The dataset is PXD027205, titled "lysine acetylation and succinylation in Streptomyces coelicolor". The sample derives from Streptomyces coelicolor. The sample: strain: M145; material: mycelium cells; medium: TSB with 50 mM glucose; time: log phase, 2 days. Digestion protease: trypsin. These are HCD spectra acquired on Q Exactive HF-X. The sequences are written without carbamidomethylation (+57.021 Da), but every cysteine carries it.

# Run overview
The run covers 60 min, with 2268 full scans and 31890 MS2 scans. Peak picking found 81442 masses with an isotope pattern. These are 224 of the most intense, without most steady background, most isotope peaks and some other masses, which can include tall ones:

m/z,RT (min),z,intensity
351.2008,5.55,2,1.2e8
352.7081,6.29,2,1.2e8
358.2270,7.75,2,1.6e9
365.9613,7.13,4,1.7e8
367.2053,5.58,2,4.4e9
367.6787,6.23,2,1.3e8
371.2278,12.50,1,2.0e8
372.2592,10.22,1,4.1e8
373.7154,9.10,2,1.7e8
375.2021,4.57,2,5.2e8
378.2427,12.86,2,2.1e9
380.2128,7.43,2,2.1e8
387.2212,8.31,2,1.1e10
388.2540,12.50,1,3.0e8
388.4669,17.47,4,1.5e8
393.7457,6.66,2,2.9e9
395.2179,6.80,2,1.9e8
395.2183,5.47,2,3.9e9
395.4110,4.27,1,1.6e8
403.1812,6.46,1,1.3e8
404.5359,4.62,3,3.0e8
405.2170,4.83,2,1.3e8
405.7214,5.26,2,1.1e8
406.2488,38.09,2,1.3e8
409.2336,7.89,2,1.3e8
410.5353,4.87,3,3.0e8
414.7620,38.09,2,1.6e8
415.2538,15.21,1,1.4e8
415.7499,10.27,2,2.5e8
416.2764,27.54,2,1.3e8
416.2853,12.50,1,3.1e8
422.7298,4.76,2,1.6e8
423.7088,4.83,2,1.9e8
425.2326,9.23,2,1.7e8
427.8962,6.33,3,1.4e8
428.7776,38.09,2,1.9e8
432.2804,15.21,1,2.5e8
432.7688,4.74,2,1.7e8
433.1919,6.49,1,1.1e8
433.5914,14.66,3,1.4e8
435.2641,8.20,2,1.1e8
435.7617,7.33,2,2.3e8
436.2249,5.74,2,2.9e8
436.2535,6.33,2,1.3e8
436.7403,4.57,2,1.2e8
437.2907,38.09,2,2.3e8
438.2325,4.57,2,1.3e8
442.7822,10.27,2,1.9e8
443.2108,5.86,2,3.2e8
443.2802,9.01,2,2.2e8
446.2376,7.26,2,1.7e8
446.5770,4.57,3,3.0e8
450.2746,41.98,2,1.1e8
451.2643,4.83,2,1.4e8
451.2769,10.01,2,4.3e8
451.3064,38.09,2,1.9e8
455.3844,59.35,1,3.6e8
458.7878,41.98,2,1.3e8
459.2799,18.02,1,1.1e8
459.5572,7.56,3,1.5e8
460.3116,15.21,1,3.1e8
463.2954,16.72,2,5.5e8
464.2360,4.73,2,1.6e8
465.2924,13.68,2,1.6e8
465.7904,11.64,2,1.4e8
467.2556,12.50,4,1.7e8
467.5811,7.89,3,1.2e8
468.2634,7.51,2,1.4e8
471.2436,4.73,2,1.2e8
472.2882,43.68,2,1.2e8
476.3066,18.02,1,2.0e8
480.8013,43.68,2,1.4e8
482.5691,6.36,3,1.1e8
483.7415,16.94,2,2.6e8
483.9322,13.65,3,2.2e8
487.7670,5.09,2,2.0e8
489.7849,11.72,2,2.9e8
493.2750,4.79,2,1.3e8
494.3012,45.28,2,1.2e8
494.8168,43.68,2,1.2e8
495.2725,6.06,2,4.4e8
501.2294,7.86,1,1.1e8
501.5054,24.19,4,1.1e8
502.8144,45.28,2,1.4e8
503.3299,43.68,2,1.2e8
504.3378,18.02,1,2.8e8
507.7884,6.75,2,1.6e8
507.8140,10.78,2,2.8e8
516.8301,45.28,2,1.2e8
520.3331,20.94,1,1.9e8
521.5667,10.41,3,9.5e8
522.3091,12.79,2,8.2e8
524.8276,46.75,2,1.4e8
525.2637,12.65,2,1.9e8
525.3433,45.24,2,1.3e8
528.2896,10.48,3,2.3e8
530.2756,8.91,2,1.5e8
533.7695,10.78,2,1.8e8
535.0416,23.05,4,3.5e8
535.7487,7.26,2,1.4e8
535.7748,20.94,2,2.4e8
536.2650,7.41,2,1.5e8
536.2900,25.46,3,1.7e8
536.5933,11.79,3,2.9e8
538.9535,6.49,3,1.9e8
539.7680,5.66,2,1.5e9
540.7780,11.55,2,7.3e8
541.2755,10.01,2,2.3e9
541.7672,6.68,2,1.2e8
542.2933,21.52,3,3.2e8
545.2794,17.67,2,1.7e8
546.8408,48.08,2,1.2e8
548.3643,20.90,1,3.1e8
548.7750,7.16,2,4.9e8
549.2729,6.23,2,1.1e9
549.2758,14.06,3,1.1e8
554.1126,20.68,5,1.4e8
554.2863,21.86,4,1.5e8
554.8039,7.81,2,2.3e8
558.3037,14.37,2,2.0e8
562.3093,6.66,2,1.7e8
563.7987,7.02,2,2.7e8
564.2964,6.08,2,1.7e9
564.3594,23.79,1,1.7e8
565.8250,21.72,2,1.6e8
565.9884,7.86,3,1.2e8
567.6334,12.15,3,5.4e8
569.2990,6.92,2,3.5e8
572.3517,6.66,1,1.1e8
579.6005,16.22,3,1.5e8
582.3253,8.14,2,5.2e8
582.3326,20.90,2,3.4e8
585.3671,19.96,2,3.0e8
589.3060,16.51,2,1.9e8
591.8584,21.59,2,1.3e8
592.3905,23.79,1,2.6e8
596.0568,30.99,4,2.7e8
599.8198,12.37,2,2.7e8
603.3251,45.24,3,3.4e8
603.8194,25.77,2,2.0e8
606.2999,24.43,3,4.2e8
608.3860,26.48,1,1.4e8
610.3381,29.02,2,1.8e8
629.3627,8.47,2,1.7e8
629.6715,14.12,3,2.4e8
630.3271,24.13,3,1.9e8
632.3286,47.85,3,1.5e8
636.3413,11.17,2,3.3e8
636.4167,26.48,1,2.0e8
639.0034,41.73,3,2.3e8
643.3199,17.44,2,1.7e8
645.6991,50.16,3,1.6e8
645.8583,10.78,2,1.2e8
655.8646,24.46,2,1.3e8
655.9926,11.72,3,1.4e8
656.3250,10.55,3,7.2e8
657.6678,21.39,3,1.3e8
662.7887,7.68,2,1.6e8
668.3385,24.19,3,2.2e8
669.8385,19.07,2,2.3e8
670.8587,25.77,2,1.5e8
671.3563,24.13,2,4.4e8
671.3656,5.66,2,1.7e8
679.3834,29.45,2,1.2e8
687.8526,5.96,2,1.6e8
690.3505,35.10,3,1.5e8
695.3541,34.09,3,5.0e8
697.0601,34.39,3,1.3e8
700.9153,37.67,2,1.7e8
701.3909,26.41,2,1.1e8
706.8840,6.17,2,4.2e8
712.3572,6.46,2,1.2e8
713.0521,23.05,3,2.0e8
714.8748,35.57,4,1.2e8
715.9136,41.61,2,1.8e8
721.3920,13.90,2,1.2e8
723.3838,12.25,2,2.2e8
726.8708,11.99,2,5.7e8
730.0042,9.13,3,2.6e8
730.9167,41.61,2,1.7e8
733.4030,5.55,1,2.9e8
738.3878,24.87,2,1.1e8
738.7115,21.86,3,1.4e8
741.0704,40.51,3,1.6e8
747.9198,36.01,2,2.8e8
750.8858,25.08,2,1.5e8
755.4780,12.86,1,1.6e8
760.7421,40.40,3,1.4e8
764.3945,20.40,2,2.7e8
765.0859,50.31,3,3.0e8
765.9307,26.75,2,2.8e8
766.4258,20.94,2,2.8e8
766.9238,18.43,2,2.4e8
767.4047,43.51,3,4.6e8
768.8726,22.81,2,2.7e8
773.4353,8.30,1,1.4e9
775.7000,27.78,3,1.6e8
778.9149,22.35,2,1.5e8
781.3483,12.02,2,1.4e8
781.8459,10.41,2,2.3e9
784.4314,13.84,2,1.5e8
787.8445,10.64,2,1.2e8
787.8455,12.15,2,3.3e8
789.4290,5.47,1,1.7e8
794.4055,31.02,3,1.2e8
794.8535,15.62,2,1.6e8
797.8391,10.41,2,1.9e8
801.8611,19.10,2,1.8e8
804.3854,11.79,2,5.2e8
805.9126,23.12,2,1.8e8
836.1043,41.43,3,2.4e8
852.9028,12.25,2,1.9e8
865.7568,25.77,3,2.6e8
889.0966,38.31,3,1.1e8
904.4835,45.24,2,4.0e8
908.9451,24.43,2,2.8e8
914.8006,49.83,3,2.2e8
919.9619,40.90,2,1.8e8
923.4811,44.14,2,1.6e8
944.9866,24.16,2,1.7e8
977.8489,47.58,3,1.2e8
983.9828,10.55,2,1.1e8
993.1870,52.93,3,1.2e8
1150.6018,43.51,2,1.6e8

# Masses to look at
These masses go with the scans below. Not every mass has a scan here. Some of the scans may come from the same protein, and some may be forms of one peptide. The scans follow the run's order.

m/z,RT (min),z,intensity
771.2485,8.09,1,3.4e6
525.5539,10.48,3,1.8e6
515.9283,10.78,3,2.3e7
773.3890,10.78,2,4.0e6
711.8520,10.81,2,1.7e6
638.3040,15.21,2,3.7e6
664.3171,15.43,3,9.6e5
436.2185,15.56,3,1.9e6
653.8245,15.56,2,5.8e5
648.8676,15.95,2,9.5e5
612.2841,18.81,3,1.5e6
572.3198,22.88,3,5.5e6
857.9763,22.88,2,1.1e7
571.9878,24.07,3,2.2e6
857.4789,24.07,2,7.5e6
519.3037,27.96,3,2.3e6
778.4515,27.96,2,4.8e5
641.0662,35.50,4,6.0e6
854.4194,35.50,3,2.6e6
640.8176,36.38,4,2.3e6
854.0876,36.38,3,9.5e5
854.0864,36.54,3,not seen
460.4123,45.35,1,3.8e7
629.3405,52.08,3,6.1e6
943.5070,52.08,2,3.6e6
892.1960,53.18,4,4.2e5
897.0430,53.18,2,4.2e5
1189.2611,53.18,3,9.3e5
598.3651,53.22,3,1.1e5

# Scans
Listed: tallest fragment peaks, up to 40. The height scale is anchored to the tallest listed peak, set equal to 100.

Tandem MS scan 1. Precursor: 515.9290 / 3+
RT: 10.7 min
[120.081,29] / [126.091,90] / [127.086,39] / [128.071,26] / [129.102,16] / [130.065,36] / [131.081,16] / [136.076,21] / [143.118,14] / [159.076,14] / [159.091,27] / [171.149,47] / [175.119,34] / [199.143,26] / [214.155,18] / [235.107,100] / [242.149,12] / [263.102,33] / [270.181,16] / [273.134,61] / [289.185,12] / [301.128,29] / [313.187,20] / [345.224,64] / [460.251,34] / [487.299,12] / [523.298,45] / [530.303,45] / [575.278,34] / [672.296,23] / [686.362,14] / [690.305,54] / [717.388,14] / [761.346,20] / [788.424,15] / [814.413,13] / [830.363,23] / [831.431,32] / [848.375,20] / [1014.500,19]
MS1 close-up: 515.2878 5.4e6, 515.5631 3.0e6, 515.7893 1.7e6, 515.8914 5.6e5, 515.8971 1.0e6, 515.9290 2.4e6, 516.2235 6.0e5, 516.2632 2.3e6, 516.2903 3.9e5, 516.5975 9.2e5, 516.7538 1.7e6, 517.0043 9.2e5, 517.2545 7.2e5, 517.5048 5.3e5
Putative peptide: DFVK[+42.0106]AEQYPHAAK [99%]
From: Inosine-5'-monophosphate dehydrogenase (guaB, Q9L0I7)
Annotated peaks:
- y3, 289.185
- y5, 523.298
- y6, 686.362
- y7, 814.413
- y9, 1014.500
- b2, 263.102
- y1-H2O, 129.102
- a2, 235.107
- imm(F), 120.081
- imm(K(ac)-NH3), 126.091
- imm(Y), 136.076
- imm(K(ac)), 143.118

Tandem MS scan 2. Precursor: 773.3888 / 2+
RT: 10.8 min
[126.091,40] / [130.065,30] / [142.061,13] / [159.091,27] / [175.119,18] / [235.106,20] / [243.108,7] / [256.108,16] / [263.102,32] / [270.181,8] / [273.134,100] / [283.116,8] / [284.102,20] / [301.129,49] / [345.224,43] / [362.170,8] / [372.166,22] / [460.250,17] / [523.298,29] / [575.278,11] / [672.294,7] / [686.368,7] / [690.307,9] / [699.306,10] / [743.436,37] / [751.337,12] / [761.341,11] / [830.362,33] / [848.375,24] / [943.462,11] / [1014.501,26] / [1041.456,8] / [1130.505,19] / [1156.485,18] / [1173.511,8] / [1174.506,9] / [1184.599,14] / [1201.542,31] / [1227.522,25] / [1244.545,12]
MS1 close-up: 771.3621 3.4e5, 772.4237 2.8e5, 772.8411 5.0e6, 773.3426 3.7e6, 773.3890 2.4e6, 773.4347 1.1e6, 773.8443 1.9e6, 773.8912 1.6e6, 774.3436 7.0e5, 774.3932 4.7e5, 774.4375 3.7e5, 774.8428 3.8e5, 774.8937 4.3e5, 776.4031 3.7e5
Same neutral mass as scan 1, in a different charge state and at about the same time. Shared peaks include scan 1's b2, y5 and y9.
Putative peptide: DFVK[+42.0106]AEQYPHAAK [99%]
From: Inosine-5'-monophosphate dehydrogenase (guaB, Q9L0I7)
Annotated peaks:
- y5, 523.298
- y8, 943.462
- y9, 1014.501
- y10, 1184.599
- b2, 263.102
- b3, 362.170
- a2, 235.106
- imm(K(ac)-NH3), 126.091

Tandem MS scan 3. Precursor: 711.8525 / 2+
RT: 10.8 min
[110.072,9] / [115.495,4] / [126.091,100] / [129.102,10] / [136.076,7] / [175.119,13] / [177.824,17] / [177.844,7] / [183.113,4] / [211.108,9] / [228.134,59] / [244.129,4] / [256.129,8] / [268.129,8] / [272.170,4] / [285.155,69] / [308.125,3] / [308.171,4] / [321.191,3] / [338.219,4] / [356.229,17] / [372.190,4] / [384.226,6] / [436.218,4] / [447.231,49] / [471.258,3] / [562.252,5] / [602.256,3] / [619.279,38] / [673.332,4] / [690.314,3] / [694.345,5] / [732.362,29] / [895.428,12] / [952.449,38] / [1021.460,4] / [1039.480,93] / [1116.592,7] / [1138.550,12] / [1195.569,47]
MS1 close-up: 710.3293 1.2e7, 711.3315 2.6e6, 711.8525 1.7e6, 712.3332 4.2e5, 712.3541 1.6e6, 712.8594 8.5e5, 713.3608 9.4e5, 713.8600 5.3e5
Putative peptide: GK[+42.0106]GVSGYIGDGTNR [99%]
From: Oxidoreductase (SCO7588, Q9F387)
Annotated peaks:
- y1, 175.119
- y4, 447.231
- y5, 562.252
- y6, 619.279
- y7, 732.362
- y8, 895.428
- y9, 952.449
- y10, 1039.480
- y11, 1138.550
- y12, 1195.569
- b2, 228.134
- b3, 285.155
- b4, 384.226
- b5, 471.258
- y6-NH3, 602.256
- y10-H2O, 1021.460
- b2-NH3, 211.108
- b3-NH3, 268.129
- b7-H2O, 673.332
- a4, 356.229
- int GVS, 244.129
- int SGY, 308.125
- imm(K(ac)-NH3), 126.091
- imm(Y), 136.076

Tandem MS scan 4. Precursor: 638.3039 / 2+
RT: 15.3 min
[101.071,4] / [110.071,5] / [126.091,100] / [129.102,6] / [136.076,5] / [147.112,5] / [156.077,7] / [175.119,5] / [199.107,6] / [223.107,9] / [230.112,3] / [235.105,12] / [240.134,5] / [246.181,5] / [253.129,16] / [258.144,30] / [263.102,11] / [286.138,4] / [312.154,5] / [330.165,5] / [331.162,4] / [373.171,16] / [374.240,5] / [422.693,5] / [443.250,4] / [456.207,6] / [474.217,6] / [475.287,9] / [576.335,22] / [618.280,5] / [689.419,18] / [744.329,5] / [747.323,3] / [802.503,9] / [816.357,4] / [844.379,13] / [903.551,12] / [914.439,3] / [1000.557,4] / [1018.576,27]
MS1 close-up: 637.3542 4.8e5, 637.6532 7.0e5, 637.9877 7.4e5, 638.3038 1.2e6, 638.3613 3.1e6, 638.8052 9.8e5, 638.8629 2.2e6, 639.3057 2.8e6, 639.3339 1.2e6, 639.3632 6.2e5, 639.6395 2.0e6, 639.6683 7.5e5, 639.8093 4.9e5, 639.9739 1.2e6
Against scan 2, this peptide measures about 270.17 Da lighter. Recurring here: scan 2's b2. Moved by the same mass: scan 2's y5 to 253.129 (y2 here), y9 to 744.329 (y6 here), y10 to 914.439 (y7 here).
Putative peptide: DFVK[+42.0106]AEQYPH [80%] / another sequence or form [20%]
From: Inosine-5'-monophosphate dehydrogenase (guaB, Q9L0I7), if the peptide is right
Annotated peaks:
- y1, 156.077
- y2, 253.129
- y6, 744.329
- y7, 914.439
- b2, 263.102
- a2, 235.105
- imm(Q), 101.071
- imm(H), 110.071
- imm(K(ac)-NH3), 126.091
- imm(Y), 136.076

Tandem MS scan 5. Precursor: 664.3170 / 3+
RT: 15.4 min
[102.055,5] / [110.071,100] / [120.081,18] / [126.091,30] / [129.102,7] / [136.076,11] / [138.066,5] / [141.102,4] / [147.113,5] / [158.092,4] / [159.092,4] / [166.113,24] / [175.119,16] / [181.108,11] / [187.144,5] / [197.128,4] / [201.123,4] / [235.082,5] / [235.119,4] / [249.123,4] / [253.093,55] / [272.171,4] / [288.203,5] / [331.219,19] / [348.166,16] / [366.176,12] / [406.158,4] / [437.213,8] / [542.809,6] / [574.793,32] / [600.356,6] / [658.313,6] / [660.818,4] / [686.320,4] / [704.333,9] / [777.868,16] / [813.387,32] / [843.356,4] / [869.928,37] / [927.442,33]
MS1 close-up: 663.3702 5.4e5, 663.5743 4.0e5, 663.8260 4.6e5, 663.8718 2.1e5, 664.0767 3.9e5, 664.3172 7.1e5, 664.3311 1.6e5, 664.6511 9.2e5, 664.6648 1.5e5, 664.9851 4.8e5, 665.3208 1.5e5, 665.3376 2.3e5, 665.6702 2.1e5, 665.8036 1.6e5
Putative peptide: HDIAFSGDFK[+42.0106]GAGEADRR [99%]
From: Oxidoreductase (SCO7588, Q9F387)
Annotated peaks:
- y1, 175.119
- y2, 331.219
- y2++, 166.113
- y10++, 574.793
- y12++, 660.818
- y13++, 704.333
- y14++, 777.868
- y15++, 813.387
- y16++, 869.928
- y17++, 927.442
- b2, 253.093
- b3, 366.176
- b4, 437.213
- b8, 843.356
- y1-NH3, 158.092
- y6-NH3, 686.320
- b2-H2O, 235.082
- b3-H2O, 348.166
- p-H2O+++, 658.313
- imm(E), 102.055
- imm(H), 110.071
- imm(F), 120.081
- imm(K(ac)-NH3), 126.091

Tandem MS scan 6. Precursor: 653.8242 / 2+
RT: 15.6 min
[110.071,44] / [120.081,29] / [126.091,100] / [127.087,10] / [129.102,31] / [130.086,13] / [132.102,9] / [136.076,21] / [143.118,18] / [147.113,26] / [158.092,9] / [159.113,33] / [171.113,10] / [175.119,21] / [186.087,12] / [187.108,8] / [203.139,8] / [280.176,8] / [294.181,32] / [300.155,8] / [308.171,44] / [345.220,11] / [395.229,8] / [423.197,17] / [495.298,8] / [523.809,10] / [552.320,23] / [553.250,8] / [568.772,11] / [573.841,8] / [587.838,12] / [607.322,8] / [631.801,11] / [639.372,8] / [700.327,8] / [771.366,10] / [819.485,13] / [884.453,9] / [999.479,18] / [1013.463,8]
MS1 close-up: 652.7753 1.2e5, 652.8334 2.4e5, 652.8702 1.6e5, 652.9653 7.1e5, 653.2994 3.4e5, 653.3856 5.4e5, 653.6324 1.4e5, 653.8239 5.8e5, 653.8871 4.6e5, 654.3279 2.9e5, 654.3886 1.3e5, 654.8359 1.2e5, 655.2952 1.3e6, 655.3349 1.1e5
Putative peptide: K[+42.0106]HDIAFSGDFK [99%]
From: Oxidoreductase (SCO7588, Q9F387)
Annotated peaks:
- y1, 147.113
- y2, 294.181
- y6, 700.327
- y7, 771.366
- y8, 884.453
- y9, 999.479
- y10++, 568.772
- b2, 308.171
- b3, 423.197
- b5, 607.322
- b9, 1013.463
- y1-H2O, 129.102
- y1-NH3, 130.086
- a1, 143.118
- a2, 280.176
- int DIA, 300.155
- imm(H), 110.071
- imm(F), 120.081
- imm(K(ac)-NH3), 126.091

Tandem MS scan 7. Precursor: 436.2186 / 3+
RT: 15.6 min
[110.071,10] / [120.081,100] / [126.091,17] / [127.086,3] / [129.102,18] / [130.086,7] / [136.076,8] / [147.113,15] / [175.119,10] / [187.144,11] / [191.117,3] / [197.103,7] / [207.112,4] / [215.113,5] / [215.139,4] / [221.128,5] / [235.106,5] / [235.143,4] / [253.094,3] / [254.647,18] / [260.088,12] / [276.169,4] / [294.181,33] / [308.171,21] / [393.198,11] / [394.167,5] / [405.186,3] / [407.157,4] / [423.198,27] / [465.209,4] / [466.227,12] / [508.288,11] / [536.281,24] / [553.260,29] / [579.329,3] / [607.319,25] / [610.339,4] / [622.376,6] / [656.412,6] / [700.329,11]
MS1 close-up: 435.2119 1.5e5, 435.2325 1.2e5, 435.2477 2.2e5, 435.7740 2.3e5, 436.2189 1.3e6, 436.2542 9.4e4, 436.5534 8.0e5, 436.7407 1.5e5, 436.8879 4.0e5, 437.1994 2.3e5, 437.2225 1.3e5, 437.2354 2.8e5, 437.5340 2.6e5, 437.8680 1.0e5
Same neutral mass as scan 6, in a different charge state and at about the same time. Shared peaks include that scan's b2, b3, b5, y1, y2 and y6.
Putative peptide: K[+42.0106]HDIAFSGDFK [99%]
From: Oxidoreductase (SCO7588, Q9F387)
Annotated peaks:
- y1, 147.113
- y2, 294.181
- y4, 466.227
- y5, 553.260
- y6, 700.329
- b2, 308.171
- b3, 423.198
- b4, 536.281
- b5, 607.319
- y1-H2O, 129.102
- y1-NH3, 130.086
- y2-H2O, 276.169
- b3-H2O, 405.186
- a4, 508.288
- int FS-CO, 207.112
- int FS, 235.106
- int HD, 253.094
- int SGD, 260.088
- int FSGD, 407.157
- imm(H), 110.071
- imm(F), 120.081
- imm(K(ac)-NH3), 126.091

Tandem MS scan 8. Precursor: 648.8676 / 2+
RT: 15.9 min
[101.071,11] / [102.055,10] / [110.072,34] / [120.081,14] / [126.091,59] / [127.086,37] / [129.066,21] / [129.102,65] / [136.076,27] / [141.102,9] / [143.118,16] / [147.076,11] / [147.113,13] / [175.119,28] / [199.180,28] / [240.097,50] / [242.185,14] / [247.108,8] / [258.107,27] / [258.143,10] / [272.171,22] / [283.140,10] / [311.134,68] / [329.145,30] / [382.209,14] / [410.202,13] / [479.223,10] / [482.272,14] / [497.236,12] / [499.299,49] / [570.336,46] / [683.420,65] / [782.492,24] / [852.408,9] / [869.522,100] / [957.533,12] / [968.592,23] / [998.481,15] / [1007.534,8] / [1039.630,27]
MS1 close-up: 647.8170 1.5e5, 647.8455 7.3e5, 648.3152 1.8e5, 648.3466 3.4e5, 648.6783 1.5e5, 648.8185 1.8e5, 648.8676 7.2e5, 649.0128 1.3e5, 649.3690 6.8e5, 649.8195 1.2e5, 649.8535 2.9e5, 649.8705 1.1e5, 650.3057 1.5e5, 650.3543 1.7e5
Putative peptide: EQAVSVLAPK[+42.0106]GR [99%]
From: Zinc-containing dehydrogenase (SCF91.05c, Q9RJB9)
Annotated peaks:
- y1, 175.119
- y4, 499.299
- y5, 570.336
- y6, 683.420
- y7, 782.492
- y8, 869.522
- y9, 968.592
- y10, 1039.630
- b2, 258.107
- b3, 329.145
- y4-NH3, 482.272
- b2-H2O, 240.097
- b3-H2O, 311.134
- b4-H2O, 410.202
- b5-H2O, 497.236
- a1, 102.055
- int AVS, 258.143
- imm(Q), 101.071
- imm(K(ac)-NH3), 126.091
- imm(K(ac)), 143.118

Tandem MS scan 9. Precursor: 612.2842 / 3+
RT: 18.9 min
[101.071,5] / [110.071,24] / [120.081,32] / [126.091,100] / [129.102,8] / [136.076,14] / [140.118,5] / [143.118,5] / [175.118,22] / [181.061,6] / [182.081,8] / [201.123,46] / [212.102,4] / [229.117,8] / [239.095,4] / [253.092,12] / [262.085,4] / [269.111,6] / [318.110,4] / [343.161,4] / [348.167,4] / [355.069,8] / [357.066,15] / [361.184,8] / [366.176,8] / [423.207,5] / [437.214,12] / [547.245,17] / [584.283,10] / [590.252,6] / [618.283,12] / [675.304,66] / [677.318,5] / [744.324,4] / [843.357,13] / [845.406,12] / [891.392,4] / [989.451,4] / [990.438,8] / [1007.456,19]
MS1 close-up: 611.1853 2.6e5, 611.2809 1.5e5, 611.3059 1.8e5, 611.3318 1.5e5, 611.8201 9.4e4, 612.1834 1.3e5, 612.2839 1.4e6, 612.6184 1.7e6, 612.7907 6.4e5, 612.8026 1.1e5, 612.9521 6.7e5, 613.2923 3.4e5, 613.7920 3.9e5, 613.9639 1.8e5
Against scan 5, this peptide measures about 156.10 Da lighter. Shared peaks include scan 5's b2, b3, b4, b8 and y1.
Putative peptide: HDIAFSGDFK[+42.0106]GAGEADR [99%]
From: Oxidoreductase (SCO7588, Q9F387)
Annotated peaks:
- y1, 175.118
- y3, 361.184
- y5, 547.245
- y6, 618.283
- y7, 675.304
- y8, 845.406
- y8++, 423.207
- b2, 253.092
- b3, 366.176
- b4, 437.214
- b5, 584.283
- b8, 843.357
- b9, 990.438
- b3-H2O, 348.167
- int DI-CO, 201.123
- int DI, 229.117
- imm(H), 110.071
- imm(F), 120.081
- imm(K(ac)-NH3), 126.091
- imm(K(ac)), 143.118

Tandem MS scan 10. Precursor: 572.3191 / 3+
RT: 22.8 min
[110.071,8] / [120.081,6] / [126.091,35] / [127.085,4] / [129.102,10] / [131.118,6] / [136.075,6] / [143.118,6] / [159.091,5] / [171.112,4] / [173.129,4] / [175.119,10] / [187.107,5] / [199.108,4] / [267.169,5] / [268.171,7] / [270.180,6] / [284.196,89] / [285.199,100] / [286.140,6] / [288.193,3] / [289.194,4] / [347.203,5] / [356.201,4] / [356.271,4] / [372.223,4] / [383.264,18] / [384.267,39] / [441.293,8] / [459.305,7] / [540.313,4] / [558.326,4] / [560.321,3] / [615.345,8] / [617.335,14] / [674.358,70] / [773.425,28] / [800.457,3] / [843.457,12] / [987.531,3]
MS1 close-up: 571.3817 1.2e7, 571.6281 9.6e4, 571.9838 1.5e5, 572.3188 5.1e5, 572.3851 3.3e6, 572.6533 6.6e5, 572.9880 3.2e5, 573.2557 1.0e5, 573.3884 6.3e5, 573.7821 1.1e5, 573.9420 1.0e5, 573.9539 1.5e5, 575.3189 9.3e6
Putative peptide: [+43.0058]-IKSSVGIDVVGGNVATR [65%] / IK[+43.0058]SSVGIDVVGGNVATR [25%]
The site of the modification is ambiguous.
From: Inosine-5'-monophosphate dehydrogenase (guaB, Q9L0I7)
Annotated peaks, taking the likeliest candidate:
- y1, 175.119
- y3, 347.203
- y6, 617.335
- y7, 674.358
- y8, 773.425
- b3, 372.223
- b5, 558.326
- b6, 615.345
- b8, 843.457
- b5-H2O, 540.313
- b7-NH3++, 356.201
- a1, 129.102
- int VGI, 270.180
- int GID, 286.140

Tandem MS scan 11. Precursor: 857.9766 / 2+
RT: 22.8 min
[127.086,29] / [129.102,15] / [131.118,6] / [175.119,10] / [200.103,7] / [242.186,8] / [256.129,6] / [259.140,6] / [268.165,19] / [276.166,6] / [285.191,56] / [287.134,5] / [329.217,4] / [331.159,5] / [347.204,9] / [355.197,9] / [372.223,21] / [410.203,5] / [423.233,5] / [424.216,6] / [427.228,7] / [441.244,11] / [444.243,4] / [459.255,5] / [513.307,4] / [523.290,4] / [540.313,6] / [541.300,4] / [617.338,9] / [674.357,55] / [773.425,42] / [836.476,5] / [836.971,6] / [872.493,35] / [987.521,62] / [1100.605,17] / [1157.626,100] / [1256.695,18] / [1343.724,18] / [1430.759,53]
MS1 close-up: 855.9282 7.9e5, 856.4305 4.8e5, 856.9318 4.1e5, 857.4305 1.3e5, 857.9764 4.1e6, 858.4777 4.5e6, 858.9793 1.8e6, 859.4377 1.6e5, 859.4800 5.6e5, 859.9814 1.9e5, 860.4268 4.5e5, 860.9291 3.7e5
Putative peptide: IK[+43.0058]SSVGIDVVGGNVATR [90%]
From: Inosine-5'-monophosphate dehydrogenase (guaB, Q9L0I7)
Annotated peaks:
- y1, 175.119
- y2, 276.166
- y3, 347.204
- y6, 617.338
- y7, 674.357
- y8, 773.425
- y9, 872.493
- y10, 987.521
- y11, 1100.605
- y12, 1157.626
- y13, 1256.695
- y14, 1343.724
- y15, 1430.759
- b2, 285.191
- b3, 372.223
- b4, 459.255
- y2-NH3, 259.140
- b2-NH3, 268.165
- b3-NH3, 355.197
- b4-H2O, 441.244
- b5-H2O, 540.313
- b5-NH3, 541.300
- int SSVG, 331.159

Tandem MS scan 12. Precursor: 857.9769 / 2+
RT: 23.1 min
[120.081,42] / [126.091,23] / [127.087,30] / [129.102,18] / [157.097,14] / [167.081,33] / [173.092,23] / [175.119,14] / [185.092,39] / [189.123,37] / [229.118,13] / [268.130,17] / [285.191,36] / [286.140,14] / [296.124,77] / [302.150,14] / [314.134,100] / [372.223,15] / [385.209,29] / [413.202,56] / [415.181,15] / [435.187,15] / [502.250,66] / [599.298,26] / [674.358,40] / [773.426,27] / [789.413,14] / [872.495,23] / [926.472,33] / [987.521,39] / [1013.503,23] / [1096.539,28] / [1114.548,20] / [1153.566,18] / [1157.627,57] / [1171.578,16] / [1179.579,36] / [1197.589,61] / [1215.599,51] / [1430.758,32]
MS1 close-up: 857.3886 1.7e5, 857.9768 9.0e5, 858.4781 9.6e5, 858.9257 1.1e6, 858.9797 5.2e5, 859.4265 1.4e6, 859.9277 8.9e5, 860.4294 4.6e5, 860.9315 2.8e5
The same precursor as scan 11 and at about the same time. The peaks in common include that scan's b3, y1, y7, y8, y9, y10, y12 and y15.
Putative peptide: IK[+43.0058]SSVGIDVVGGNVATR [80%] / [+43.0058]-IKSSVGIDVVGGNVATR [5%]
The site of the modification is ambiguous.
From: Inosine-5'-monophosphate dehydrogenase (guaB, Q9L0I7)
Annotated peaks, taking the likeliest candidate:
- y1, 175.119
- y7, 674.358
- y8, 773.426
- y9, 872.495
- y10, 987.521
- y12, 1157.627
- y15, 1430.758
- b2, 285.191
- b3, 372.223
- int GID, 286.140
- int VGID, 385.209

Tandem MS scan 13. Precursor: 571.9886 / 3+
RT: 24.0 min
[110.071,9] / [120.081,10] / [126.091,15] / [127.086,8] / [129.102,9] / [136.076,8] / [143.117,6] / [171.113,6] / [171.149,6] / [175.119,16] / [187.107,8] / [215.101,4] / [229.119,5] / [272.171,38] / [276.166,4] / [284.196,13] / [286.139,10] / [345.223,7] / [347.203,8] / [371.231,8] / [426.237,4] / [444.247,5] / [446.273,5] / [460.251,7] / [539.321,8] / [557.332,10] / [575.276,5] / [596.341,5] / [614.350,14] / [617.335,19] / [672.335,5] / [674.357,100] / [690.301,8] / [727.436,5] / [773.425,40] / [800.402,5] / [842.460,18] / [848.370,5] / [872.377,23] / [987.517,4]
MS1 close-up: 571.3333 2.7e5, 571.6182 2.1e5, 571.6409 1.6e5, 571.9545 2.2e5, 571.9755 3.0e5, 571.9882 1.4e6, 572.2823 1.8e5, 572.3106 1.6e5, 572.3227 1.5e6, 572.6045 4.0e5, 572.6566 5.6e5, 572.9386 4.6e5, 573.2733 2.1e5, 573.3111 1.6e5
Compared with scan 11, this peptide measures about 0.99 Da lighter. Recurring here: that scan's y1, y2, y3, y6, y7, y8 and y10. Shifted by that mass: scan 11's b2 to 284.196, b3 to 371.231.
Putative peptide: IK[+42.0106]SSVGIDVVGGNVATR [98%]
From: Inosine-5'-monophosphate dehydrogenase (guaB, Q9L0I7)
Annotated peaks:
- y1, 175.119
- y2, 276.166
- y3, 347.203
- y4, 446.273
- y6, 617.335
- y7, 674.357
- y8, 773.425
- y10, 987.517
- b2, 284.196
- b3, 371.231
- b5, 557.332
- b6, 614.350
- b7, 727.436
- b8, 842.460
- b5-H2O, 539.321
- b6-H2O, 596.341
- int GI, 171.113
- int SV, 187.107
- int DV, 215.101
- int ID, 229.119
- int GID, 286.139
- int K[+42.0106]SSV, 444.247
- imm(K(ac)-NH3), 126.091
- imm(K(ac)), 143.117

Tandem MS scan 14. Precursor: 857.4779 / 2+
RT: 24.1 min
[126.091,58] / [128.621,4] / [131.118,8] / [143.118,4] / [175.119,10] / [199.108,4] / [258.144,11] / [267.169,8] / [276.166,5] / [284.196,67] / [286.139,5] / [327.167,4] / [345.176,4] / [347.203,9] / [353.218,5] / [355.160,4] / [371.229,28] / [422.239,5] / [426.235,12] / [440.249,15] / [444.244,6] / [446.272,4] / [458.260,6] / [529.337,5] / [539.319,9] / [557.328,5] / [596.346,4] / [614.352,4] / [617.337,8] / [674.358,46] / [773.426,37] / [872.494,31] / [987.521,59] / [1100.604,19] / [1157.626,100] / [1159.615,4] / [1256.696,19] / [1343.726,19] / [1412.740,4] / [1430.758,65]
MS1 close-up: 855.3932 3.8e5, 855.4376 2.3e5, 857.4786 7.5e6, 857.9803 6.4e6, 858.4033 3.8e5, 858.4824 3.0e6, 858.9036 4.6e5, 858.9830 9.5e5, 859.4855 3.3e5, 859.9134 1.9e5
The same neutral mass as scan 13, at another charge and at about the same time. The peaks in common include scan 13's y1, y2, y3, y4, y6, y7, y8 and y10.
Putative peptide: IK[+42.0106]SSVGIDVVGGNVATR [99%]
From: Inosine-5'-monophosphate dehydrogenase (guaB, Q9L0I7)
Annotated peaks:
- y1, 175.119
- y2, 276.166
- y3, 347.203
- y4, 446.272
- y6, 617.337
- y7, 674.358
- y8, 773.426
- y9, 872.494
- y10, 987.521
- y11, 1100.604
- y12, 1157.626
- y13, 1256.696
- y14, 1343.726
- y15, 1430.758
- b2, 284.196
- b3, 371.229
- b4, 458.260
- b5, 557.328
- b6, 614.352
- y15-H2O, 1412.740
- b2-NH3, 267.169
- b3-H2O, 353.218
- b4-H2O, 440.249
- b5-H2O, 539.319
- b6-H2O, 596.346
- a5, 529.337
- int K[+42.0106]S, 258.144
- int GID, 286.139
- int K[+42.0106]SS-H2O, 327.167
- int K[+42.0106]SS, 345.176
- int K[+42.0106]SSV, 444.244
- imm(K(ac)-NH3), 126.091
- imm(K(ac)), 143.118

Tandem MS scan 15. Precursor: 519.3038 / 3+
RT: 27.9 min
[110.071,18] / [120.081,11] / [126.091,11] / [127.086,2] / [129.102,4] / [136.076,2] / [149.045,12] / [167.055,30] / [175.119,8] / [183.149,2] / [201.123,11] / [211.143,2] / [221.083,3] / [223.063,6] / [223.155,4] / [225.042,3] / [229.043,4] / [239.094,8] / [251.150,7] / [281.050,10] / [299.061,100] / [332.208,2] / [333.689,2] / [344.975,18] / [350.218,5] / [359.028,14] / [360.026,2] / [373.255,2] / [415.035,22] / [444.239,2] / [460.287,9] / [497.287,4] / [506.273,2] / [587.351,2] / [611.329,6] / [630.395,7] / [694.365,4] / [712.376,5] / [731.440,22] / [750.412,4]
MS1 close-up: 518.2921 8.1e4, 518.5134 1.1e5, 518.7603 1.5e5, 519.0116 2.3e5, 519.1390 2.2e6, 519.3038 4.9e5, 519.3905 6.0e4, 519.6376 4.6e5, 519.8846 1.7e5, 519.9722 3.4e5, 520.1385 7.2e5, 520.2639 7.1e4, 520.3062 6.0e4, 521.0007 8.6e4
Putative peptide: HLVFNTLTK[+42.0106]SVVR [99%]
From: Large glycine/alanine rich protein (SCO3285, Q9X877)
Annotated peaks:
- y1, 175.119
- y3, 373.255
- y4, 460.287
- y5, 630.395
- y6, 731.440
- b2, 251.150
- b3, 350.218
- b4, 497.287
- b5, 611.329
- b6, 712.376
- b3-H2O, 332.208
- b6-H2O, 694.365
- a2, 223.155
- imm(H), 110.071
- imm(F), 120.081
- imm(K(ac)-NH3), 126.091

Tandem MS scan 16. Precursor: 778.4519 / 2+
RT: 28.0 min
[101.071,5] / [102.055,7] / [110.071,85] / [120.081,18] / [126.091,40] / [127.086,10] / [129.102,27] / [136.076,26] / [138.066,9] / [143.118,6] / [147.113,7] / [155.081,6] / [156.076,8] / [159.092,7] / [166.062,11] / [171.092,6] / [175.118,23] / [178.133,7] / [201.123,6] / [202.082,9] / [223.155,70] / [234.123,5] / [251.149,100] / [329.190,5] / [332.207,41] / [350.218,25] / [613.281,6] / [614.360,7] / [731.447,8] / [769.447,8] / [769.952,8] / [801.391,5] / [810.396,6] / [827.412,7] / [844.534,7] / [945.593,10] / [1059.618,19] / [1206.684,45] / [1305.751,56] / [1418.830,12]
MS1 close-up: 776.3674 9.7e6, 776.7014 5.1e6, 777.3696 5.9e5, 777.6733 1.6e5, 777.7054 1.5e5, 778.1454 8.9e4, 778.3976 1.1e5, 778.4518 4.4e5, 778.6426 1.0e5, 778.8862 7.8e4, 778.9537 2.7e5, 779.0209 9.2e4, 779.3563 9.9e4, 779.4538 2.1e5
Same neutral mass as scan 15, in a different charge state and at about the same time. Recurring here: that scan's b2, b3, y1 and y6.
Putative peptide: HLVFNTLTK[+42.0106]SVVR [99%]
From: Large glycine/alanine rich protein (SCO3285, Q9X877)
Annotated peaks:
- y1, 175.118
- y6, 731.447
- y7, 844.534
- y9, 1059.618
- y10, 1206.684
- y11, 1305.751
- y12, 1418.830
- b2, 251.149
- b3, 350.218
- b3-H2O, 332.207
- a2, 223.155
- p-H2O++, 769.447
- imm(H), 110.071
- imm(F), 120.081
- imm(K(ac)-NH3), 126.091
- imm(K(ac)), 143.118
- p-H2O++ isotope, 769.952

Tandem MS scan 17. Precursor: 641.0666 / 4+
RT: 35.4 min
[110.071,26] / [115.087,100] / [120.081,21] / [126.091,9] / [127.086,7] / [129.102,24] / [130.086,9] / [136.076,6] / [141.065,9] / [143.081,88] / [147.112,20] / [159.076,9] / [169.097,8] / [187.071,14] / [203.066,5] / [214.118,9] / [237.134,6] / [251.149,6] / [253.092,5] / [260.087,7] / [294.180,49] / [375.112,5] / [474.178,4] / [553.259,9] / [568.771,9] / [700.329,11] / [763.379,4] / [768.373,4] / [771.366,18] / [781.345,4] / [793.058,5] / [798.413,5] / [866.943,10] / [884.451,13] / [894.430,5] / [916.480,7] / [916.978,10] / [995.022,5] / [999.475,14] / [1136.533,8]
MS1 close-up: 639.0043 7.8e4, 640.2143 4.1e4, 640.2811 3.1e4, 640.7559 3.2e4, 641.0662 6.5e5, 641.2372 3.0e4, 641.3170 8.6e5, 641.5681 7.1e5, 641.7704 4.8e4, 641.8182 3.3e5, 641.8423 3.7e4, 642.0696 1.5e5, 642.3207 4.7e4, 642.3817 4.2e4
Putative peptide: not identified

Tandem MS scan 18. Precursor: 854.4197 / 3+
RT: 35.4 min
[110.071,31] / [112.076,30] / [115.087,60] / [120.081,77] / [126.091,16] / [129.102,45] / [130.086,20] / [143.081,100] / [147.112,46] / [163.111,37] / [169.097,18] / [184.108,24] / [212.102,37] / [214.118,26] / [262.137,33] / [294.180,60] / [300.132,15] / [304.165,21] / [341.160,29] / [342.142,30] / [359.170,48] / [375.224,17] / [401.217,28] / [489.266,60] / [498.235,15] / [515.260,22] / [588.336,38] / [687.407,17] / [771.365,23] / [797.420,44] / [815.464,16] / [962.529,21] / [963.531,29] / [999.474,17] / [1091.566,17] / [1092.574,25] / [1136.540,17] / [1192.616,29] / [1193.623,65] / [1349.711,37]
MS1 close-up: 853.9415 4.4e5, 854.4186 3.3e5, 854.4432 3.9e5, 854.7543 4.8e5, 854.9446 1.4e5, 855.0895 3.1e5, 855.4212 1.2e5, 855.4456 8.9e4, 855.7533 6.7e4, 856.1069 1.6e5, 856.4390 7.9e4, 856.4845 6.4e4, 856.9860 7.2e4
Putative peptide: AAADSDGVVHLAFK[+43.0058]HDIAFSGDFK [30%] / another sequence or form [70%]
From: Oxidoreductase (SCO7588, Q9F387), if the peptide is right
Annotated peaks:
- y1, 147.112
- y2, 294.180
- y7, 771.365
- y9, 999.474
- y10, 1136.540
- b2, 143.081
- b3, 214.118
- y1-H2O, 129.102
- y1-NH3, 130.086
- a2, 115.087
- imm(H), 110.071
- imm(F), 120.081

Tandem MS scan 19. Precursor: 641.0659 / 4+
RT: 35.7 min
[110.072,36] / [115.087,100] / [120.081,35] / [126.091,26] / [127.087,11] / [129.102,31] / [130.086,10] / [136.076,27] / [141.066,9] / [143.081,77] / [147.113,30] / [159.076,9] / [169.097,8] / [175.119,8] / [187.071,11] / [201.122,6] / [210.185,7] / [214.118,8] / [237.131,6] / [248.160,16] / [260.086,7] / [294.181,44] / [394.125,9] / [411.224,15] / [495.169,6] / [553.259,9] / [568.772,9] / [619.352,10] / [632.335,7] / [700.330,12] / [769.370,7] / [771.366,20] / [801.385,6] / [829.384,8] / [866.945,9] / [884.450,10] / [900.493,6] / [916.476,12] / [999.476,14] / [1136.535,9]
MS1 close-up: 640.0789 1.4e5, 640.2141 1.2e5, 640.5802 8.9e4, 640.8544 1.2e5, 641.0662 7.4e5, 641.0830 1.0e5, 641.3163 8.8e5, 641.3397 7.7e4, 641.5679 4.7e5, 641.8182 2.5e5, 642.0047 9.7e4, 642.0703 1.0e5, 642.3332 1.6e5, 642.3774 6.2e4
Putative peptide: unidentified

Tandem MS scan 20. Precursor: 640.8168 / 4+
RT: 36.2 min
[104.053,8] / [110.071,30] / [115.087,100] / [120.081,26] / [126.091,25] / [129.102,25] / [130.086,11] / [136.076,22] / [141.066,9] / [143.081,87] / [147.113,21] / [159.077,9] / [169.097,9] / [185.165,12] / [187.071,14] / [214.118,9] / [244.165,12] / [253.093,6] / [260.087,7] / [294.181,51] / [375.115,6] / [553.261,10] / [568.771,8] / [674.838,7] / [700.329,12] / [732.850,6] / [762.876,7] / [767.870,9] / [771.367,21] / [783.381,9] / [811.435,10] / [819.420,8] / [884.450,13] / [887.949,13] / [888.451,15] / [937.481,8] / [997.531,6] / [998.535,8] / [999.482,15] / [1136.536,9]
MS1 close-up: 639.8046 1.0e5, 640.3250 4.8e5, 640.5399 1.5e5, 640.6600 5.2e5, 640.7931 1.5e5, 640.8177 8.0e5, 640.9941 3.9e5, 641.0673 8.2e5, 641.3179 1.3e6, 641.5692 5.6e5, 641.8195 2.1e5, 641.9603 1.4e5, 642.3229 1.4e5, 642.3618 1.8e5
Against scan 7, this peptide measures about 1253.60 Da heavier. Shared peaks include that scan's y1, y2, y5 and y6.
Putative peptide: AAADSDGVVHLAFK[+42.0106]HDIAFSGDFK [99%]
From: Oxidoreductase (SCO7588, Q9F387)
Annotated peaks:
- y1, 147.113
- y2, 294.181
- y5, 553.261
- y6, 700.329
- y7, 771.367
- y8, 884.450
- y9, 999.482
- y10, 1136.536
- y10++, 568.771
- y13++, 762.876
- y14++, 819.420
- y15++, 887.949
- y16++, 937.481
- b2, 143.081
- b3, 214.118
- y1-H2O, 129.102
- y1-NH3, 130.086
- a2, 115.087
- int AD-CO, 159.077
- int AD, 187.071
- int HD, 253.093
- int SDG, 260.087
- int DSDG, 375.115
- imm(H), 110.071
- imm(F), 120.081
- imm(K(ac)-NH3), 126.091
- y15++ isotope, 888.451

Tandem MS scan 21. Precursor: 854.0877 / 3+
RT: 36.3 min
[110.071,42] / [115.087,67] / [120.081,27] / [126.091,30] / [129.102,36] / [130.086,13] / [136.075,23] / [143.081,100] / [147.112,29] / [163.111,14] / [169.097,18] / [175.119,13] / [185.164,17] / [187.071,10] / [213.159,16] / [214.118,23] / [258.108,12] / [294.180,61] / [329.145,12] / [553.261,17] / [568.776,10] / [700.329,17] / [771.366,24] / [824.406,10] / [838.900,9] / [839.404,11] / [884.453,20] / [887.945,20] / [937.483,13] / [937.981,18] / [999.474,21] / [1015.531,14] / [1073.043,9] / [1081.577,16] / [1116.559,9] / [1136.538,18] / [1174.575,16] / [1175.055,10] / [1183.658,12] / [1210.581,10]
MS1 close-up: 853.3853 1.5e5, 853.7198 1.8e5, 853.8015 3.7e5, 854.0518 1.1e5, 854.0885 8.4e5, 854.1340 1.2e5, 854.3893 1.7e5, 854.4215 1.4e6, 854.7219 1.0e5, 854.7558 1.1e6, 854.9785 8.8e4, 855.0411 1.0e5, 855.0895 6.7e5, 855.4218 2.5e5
The same neutral mass as scan 20, in a different charge state and at about the same time. Shared peaks include scan 20's y6, y7, y8, y9, y10, y10++, y15++ and y16++.
Putative peptide: AAADSDGVVHLAFK[+42.0106]HDIAFSGDFK [99%]
From: Oxidoreductase (SCO7588, Q9F387)
Annotated peaks:
- y1, 147.112
- y2, 294.180
- y5, 553.261
- y6, 700.329
- y7, 771.366
- y8, 884.453
- y9, 999.474
- y10, 1136.538
- y10++, 568.776
- y15++, 887.945
- y16++, 937.483
- y18++, 1015.531
- y19++, 1073.043
- y20++, 1116.559
- b2, 143.081
- b3, 214.118
- b4, 329.145
- b16++, 838.900
- y1-H2O, 129.102
- y1-NH3, 130.086
- a2, 115.087
- int AD, 187.071
- int AAD, 258.108
- imm(H), 110.071
- imm(F), 120.081
- imm(K(ac)-NH3), 126.091
- b16++ isotope, 839.404
- y16++ isotope, 937.981

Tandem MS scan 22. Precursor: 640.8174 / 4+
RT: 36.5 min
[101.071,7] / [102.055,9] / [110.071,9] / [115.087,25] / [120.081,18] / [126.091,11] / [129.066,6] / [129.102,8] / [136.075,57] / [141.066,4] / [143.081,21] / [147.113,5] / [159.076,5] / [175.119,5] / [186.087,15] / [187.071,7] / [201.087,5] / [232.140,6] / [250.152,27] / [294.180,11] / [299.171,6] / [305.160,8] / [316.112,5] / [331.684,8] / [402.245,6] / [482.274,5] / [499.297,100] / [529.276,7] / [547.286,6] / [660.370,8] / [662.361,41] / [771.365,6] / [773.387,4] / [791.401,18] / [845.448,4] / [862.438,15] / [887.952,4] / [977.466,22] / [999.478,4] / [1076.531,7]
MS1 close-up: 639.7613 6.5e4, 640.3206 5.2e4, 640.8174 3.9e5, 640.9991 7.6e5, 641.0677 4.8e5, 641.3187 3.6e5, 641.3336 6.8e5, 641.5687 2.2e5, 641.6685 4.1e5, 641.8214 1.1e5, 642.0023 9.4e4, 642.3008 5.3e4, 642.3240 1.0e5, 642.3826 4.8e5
The same neutral mass as scan 21, at another charge and at about the same time. The peaks in common include that scan's b2, y1, y2, y7, y9 and y15++.
Putative peptide: AAADSDGVVHLAFK[+42.0106]HDIAFSGDFK [90%]
From: Oxidoreductase (SCO7588, Q9F387)
Annotated peaks:
- y1, 147.113
- y2, 294.180
- y7, 771.365
- y9, 999.478
- y15++, 887.952
- b2, 143.081
- b21++, 1076.531
- y1-H2O, 129.102
- a2, 115.087
- imm(H), 110.071
- imm(F), 120.081
- imm(K(ac)-NH3), 126.091

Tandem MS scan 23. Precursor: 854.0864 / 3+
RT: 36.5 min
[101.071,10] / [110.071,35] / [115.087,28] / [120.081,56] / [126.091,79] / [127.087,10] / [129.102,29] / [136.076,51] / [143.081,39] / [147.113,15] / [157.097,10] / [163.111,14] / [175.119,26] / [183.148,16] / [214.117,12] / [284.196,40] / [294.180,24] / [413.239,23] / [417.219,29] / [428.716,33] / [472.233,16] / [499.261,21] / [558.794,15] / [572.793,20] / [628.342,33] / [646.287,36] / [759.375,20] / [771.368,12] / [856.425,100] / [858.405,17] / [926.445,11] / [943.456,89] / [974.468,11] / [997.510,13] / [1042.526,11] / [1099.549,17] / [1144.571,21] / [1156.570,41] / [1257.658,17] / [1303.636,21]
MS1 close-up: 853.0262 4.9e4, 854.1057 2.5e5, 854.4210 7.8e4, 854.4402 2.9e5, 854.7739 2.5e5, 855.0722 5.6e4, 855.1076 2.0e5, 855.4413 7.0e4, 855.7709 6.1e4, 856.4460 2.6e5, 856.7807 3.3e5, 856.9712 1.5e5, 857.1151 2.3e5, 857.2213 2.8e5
The same neutral mass as scan 20, at another charge and at about the same time. The peaks in common include that scan's b2, b3, y1, y2 and y7.
Putative peptide: AAADSDGVVHLAFK[+42.0106]HDIAFSGDFK [60%] / another sequence or form [40%]
From: Oxidoreductase (SCO7588, Q9F387), if the peptide is right
Annotated peaks:
- y1, 147.113
- y2, 294.180
- y7, 771.368
- b2, 143.081
- b3, 214.117
- y1-H2O, 129.102
- a2, 115.087
- imm(H), 110.071
- imm(F), 120.081
- imm(K(ac)-NH3), 126.091

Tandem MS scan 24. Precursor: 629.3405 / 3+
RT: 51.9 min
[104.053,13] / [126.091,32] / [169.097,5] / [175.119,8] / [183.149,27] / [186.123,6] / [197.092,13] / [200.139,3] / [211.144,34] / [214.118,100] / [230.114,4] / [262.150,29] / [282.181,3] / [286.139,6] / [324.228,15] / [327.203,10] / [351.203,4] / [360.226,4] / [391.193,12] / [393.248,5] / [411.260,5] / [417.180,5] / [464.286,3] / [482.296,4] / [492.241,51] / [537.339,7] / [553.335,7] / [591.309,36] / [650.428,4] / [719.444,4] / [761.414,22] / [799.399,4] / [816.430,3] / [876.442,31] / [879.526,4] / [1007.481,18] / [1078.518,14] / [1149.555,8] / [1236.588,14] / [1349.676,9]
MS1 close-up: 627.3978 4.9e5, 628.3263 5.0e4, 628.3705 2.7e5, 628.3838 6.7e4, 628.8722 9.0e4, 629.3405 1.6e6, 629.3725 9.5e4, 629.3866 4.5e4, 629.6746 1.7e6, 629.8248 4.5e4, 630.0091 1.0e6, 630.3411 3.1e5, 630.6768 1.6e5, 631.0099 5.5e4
Putative peptide: VNIPLLSAAMDK[+42.0106]VTESR [99%]
From: Inosine-5'-monophosphate dehydrogenase (guaB, Q9L0I7)
Annotated peaks:
- y1, 175.119
- y2, 262.150
- y3, 391.193
- y4, 492.241
- y5, 591.309
- y6, 761.414
- y7, 876.442
- y8, 1007.481
- y9, 1078.518
- y10, 1149.555
- y11, 1236.588
- y12, 1349.676
- b2, 214.118
- b3, 327.203
- b5, 537.339
- b6, 650.428
- b9, 879.526
- b2-NH3, 197.092
- b7-H2O, 719.444
- a2, 186.123
- int IP-CO, 183.149
- int IP, 211.144
- int SAA, 230.114
- int DK[+42.0106], 286.139
- int IPL, 324.228
- int PLLS, 411.260
- int MDK[+42.0106], 417.180
- int PLLSA, 482.296
- int PLLSAA, 553.335
- imm(M), 104.053
- imm(K(ac)-NH3), 126.091

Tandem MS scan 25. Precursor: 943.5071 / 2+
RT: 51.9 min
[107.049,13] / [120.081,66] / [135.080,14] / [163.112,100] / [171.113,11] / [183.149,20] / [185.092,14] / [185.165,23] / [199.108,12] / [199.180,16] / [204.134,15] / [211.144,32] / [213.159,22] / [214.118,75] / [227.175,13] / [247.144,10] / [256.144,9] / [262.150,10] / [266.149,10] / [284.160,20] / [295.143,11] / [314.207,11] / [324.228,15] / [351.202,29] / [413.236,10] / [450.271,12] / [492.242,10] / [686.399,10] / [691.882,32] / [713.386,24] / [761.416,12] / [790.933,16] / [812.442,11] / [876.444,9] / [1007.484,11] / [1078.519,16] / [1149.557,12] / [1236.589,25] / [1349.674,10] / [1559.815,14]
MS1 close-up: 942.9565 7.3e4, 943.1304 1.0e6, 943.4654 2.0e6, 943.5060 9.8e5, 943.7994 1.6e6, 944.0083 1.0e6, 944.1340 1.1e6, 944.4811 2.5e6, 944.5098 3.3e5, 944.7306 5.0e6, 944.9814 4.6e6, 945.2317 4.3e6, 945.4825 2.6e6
Same neutral mass as scan 24, in a different charge state and at about the same time. The peaks in common include scan 24's y4, y6, y7, y8, y9, y10, y11 and y12.
Putative peptide: VNIPLLSAAMDK[+42.0106]VTESR [99%]
From: Inosine-5'-monophosphate dehydrogenase (guaB, Q9L0I7)
Annotated peaks:
- y2, 262.150
- y4, 492.242
- y6, 761.416
- y7, 876.444
- y8, 1007.484
- y9, 1078.519
- y10, 1149.557
- y11, 1236.589
- y12, 1349.674
- y14, 1559.815
- b2, 214.118
- int LLS, 314.207
- int IPL, 324.228

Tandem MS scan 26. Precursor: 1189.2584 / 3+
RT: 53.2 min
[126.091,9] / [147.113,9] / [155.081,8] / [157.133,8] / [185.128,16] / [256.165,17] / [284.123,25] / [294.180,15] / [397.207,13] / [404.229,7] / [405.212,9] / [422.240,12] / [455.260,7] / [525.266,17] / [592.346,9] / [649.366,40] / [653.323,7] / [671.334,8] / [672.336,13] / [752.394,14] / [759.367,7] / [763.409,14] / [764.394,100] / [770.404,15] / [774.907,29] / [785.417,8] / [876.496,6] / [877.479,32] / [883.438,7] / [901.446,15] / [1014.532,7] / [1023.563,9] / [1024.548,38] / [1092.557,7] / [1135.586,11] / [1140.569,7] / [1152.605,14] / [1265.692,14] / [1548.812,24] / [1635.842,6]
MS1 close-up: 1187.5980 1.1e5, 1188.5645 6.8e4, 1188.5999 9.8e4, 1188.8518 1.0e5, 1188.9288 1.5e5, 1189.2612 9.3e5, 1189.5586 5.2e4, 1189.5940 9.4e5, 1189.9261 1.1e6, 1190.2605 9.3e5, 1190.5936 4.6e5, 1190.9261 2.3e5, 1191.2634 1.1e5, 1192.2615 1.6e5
Putative peptide: ALAAGADTVMLGSLLAGCEESPGELQFINGK[+43.0058]QFK [90%]
From: Inosine-5'-monophosphate dehydrogenase (guaB, Q9L0I7)
Annotated peaks:
- y1, 147.113
- y2, 294.180
- y3, 422.240
- y6, 764.394
- y7, 877.479
- y8, 1024.548
- y9, 1152.605
- y10, 1265.692
- y13, 1548.812
- y13++, 774.907
- y14, 1635.842
- b2, 185.128
- b3, 256.165
- b6, 455.260
- b8, 671.334
- b9, 770.404
- b10, 901.446
- b11, 1014.532
- y3-H2O, 404.229
- y3-NH3, 405.212
- y9-NH3, 1135.586
- b8-H2O, 653.323
- b9-H2O, 752.394
- b10-H2O, 883.438
- b13-H2O, 1140.569
- a2, 157.133
- int PG, 155.081
- int PGE, 284.123
- int PGEL, 397.207
- int PGELQ, 525.266
- int PGELQF, 672.336

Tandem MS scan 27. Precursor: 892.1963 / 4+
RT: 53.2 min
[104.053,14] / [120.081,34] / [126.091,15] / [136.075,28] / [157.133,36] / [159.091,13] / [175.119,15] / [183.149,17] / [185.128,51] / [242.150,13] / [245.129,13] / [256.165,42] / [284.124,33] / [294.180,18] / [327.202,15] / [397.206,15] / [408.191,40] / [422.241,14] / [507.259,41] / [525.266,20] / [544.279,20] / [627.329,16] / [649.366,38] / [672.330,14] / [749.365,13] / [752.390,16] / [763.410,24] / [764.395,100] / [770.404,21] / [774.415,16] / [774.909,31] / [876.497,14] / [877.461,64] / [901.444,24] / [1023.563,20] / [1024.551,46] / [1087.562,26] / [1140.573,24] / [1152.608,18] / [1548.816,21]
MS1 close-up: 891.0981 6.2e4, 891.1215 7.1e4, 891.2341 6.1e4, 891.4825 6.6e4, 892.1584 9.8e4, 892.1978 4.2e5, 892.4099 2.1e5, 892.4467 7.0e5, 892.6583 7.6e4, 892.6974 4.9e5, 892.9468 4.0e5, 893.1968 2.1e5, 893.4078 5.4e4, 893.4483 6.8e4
Putative peptide: ALAAGADTVMLGSLLAGCEESPGELQFINGK[+43.0058]QFK [40%] / another sequence or form [60%]
From: Inosine-5'-monophosphate dehydrogenase (guaB, Q9L0I7), if the peptide is right
Annotated peaks:
- y2, 294.180
- y3, 422.241
- y8, 1024.551
- y9, 1152.608
- y13, 1548.816
- y13++, 774.909
- b2, 185.128
- b3, 256.165
- b4, 327.202
- b9, 770.404
- b10, 901.444
- b9-H2O, 752.390
- b13-H2O, 1140.573
- a2, 157.133
- int LQ, 242.150
- int ML, 245.129
- int PGE, 284.124
- int PGEL, 397.206
- int PGELQ, 525.266
- int PGELQF, 672.330
- imm(M), 104.053
- imm(F), 120.081

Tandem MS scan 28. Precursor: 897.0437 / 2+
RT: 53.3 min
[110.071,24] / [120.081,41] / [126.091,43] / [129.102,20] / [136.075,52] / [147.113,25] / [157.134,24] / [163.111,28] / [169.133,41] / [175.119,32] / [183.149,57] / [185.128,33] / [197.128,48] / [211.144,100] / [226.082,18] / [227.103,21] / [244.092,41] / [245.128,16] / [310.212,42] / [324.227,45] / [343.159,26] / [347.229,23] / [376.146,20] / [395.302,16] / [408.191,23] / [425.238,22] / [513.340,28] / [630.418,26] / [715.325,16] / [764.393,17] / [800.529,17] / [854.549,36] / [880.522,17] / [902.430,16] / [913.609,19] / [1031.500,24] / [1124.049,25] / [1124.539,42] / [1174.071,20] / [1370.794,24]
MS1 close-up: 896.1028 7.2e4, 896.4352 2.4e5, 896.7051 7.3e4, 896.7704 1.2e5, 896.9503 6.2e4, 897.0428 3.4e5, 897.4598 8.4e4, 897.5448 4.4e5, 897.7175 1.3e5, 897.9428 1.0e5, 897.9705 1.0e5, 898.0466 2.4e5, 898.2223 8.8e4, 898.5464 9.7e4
Putative peptide: LPLVDGDGILK[+42.0106]GLITVK [99%]
From: Inosine-5'-monophosphate dehydrogenase (guaB, Q9L0I7)
Annotated peaks:
- y1, 147.113
- y3, 347.229
- y6, 630.418
- y7, 800.529
- y8, 913.609
- y13, 1370.794
- b2, 211.144
- b3, 324.227
- y1-H2O, 129.102
- a2, 183.149
- int PLV, 310.212
- int GDGI, 343.159
- int PLVD, 425.238
- imm(K(ac)-NH3), 126.091

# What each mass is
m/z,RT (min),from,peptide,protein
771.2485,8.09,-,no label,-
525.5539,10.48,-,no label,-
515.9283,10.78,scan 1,DFVK[+42.0106]AEQYPHAAK,guaB
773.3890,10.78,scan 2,DFVK[+42.0106]AEQYPHAAK,guaB
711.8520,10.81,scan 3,GK[+42.0106]GVSGYIGDGTNR,Oxidoreductase (Q9F387)
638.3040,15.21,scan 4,DFVK[+42.0106]AEQYPH (uncertain),"guaB, if the peptide is right"
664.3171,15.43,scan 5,HDIAFSGDFK[+42.0106]GAGEADRR,Oxidoreductase (Q9F387)
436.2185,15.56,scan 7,K[+42.0106]HDIAFSGDFK,Oxidoreductase (Q9F387)
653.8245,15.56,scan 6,K[+42.0106]HDIAFSGDFK,Oxidoreductase (Q9F387)
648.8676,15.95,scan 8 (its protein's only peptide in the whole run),EQAVSVLAPK[+42.0106]GR,SCF91.05c (rests on one peptide)
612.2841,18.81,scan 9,HDIAFSGDFK[+42.0106]GAGEADR,Oxidoreductase (Q9F387)
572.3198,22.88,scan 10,[+43.0058]-IKSSVGIDVVGGNVATR (site uncertain),guaB
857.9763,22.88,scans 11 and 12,IK[+43.0058]SSVGIDVVGGNVATR,guaB
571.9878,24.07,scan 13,IK[+42.0106]SSVGIDVVGGNVATR,guaB
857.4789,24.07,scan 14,IK[+42.0106]SSVGIDVVGGNVATR,guaB
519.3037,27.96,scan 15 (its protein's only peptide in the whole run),HLVFNTLTK[+42.0106]SVVR,Large glycine/alanine rich protein (Q9X877) (rests on one peptide)
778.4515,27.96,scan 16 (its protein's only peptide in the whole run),HLVFNTLTK[+42.0106]SVVR,Large glycine/alanine rich protein (Q9X877) (rests on one peptide)
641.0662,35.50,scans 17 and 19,no label,-
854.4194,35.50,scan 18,AAADSDGVVHLAFK[+43.0058]HDIAFSGDFK (only a guess),"Oxidoreductase (Q9F387), if the peptide is right"
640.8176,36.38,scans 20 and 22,AAADSDGVVHLAFK[+42.0106]HDIAFSGDFK,Oxidoreductase (Q9F387)
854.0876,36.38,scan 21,AAADSDGVVHLAFK[+42.0106]HDIAFSGDFK,Oxidoreductase (Q9F387)
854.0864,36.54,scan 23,AAADSDGVVHLAFK[+42.0106]HDIAFSGDFK (uncertain),"Oxidoreductase (Q9F387), if the peptide is right"
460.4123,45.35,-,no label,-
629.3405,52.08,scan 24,VNIPLLSAAMDK[+42.0106]VTESR,guaB
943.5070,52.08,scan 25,VNIPLLSAAMDK[+42.0106]VTESR,guaB
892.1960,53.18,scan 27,ALAAGADTVMLGSLLAGCEESPGELQFINGK[+43.0058]QFK (only a guess),"guaB, if the peptide is right"
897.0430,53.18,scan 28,LPLVDGDGILK[+42.0106]GLITVK,guaB
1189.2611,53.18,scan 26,ALAAGADTVMLGSLLAGCEESPGELQFINGK[+43.0058]QFK,guaB
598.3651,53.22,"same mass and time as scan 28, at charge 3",LPLVDGDGILK[+42.0106]GLITVK,guaB

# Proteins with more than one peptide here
- Scans 1, 2, 10, 11, 12, 13, 14, 24, 25, 26 and 28: 5 peptides of Inosine-5'-monophosphate dehydrogenase (guaB, Q9L0I7). These scans cover residues 48-64, 190-219, 271-287 and 356-389 of its 501 residues. Scans 4 and 27 may belong here too.
- Scans 3, 5, 6, 7, 9, 20, 21 and 22: 5 peptides of Oxidoreductase (SCO7588, Q9F387). These scans cover residues 61-92 and 188-201 of its 306 residues. Scans 18 and 23 may belong here too.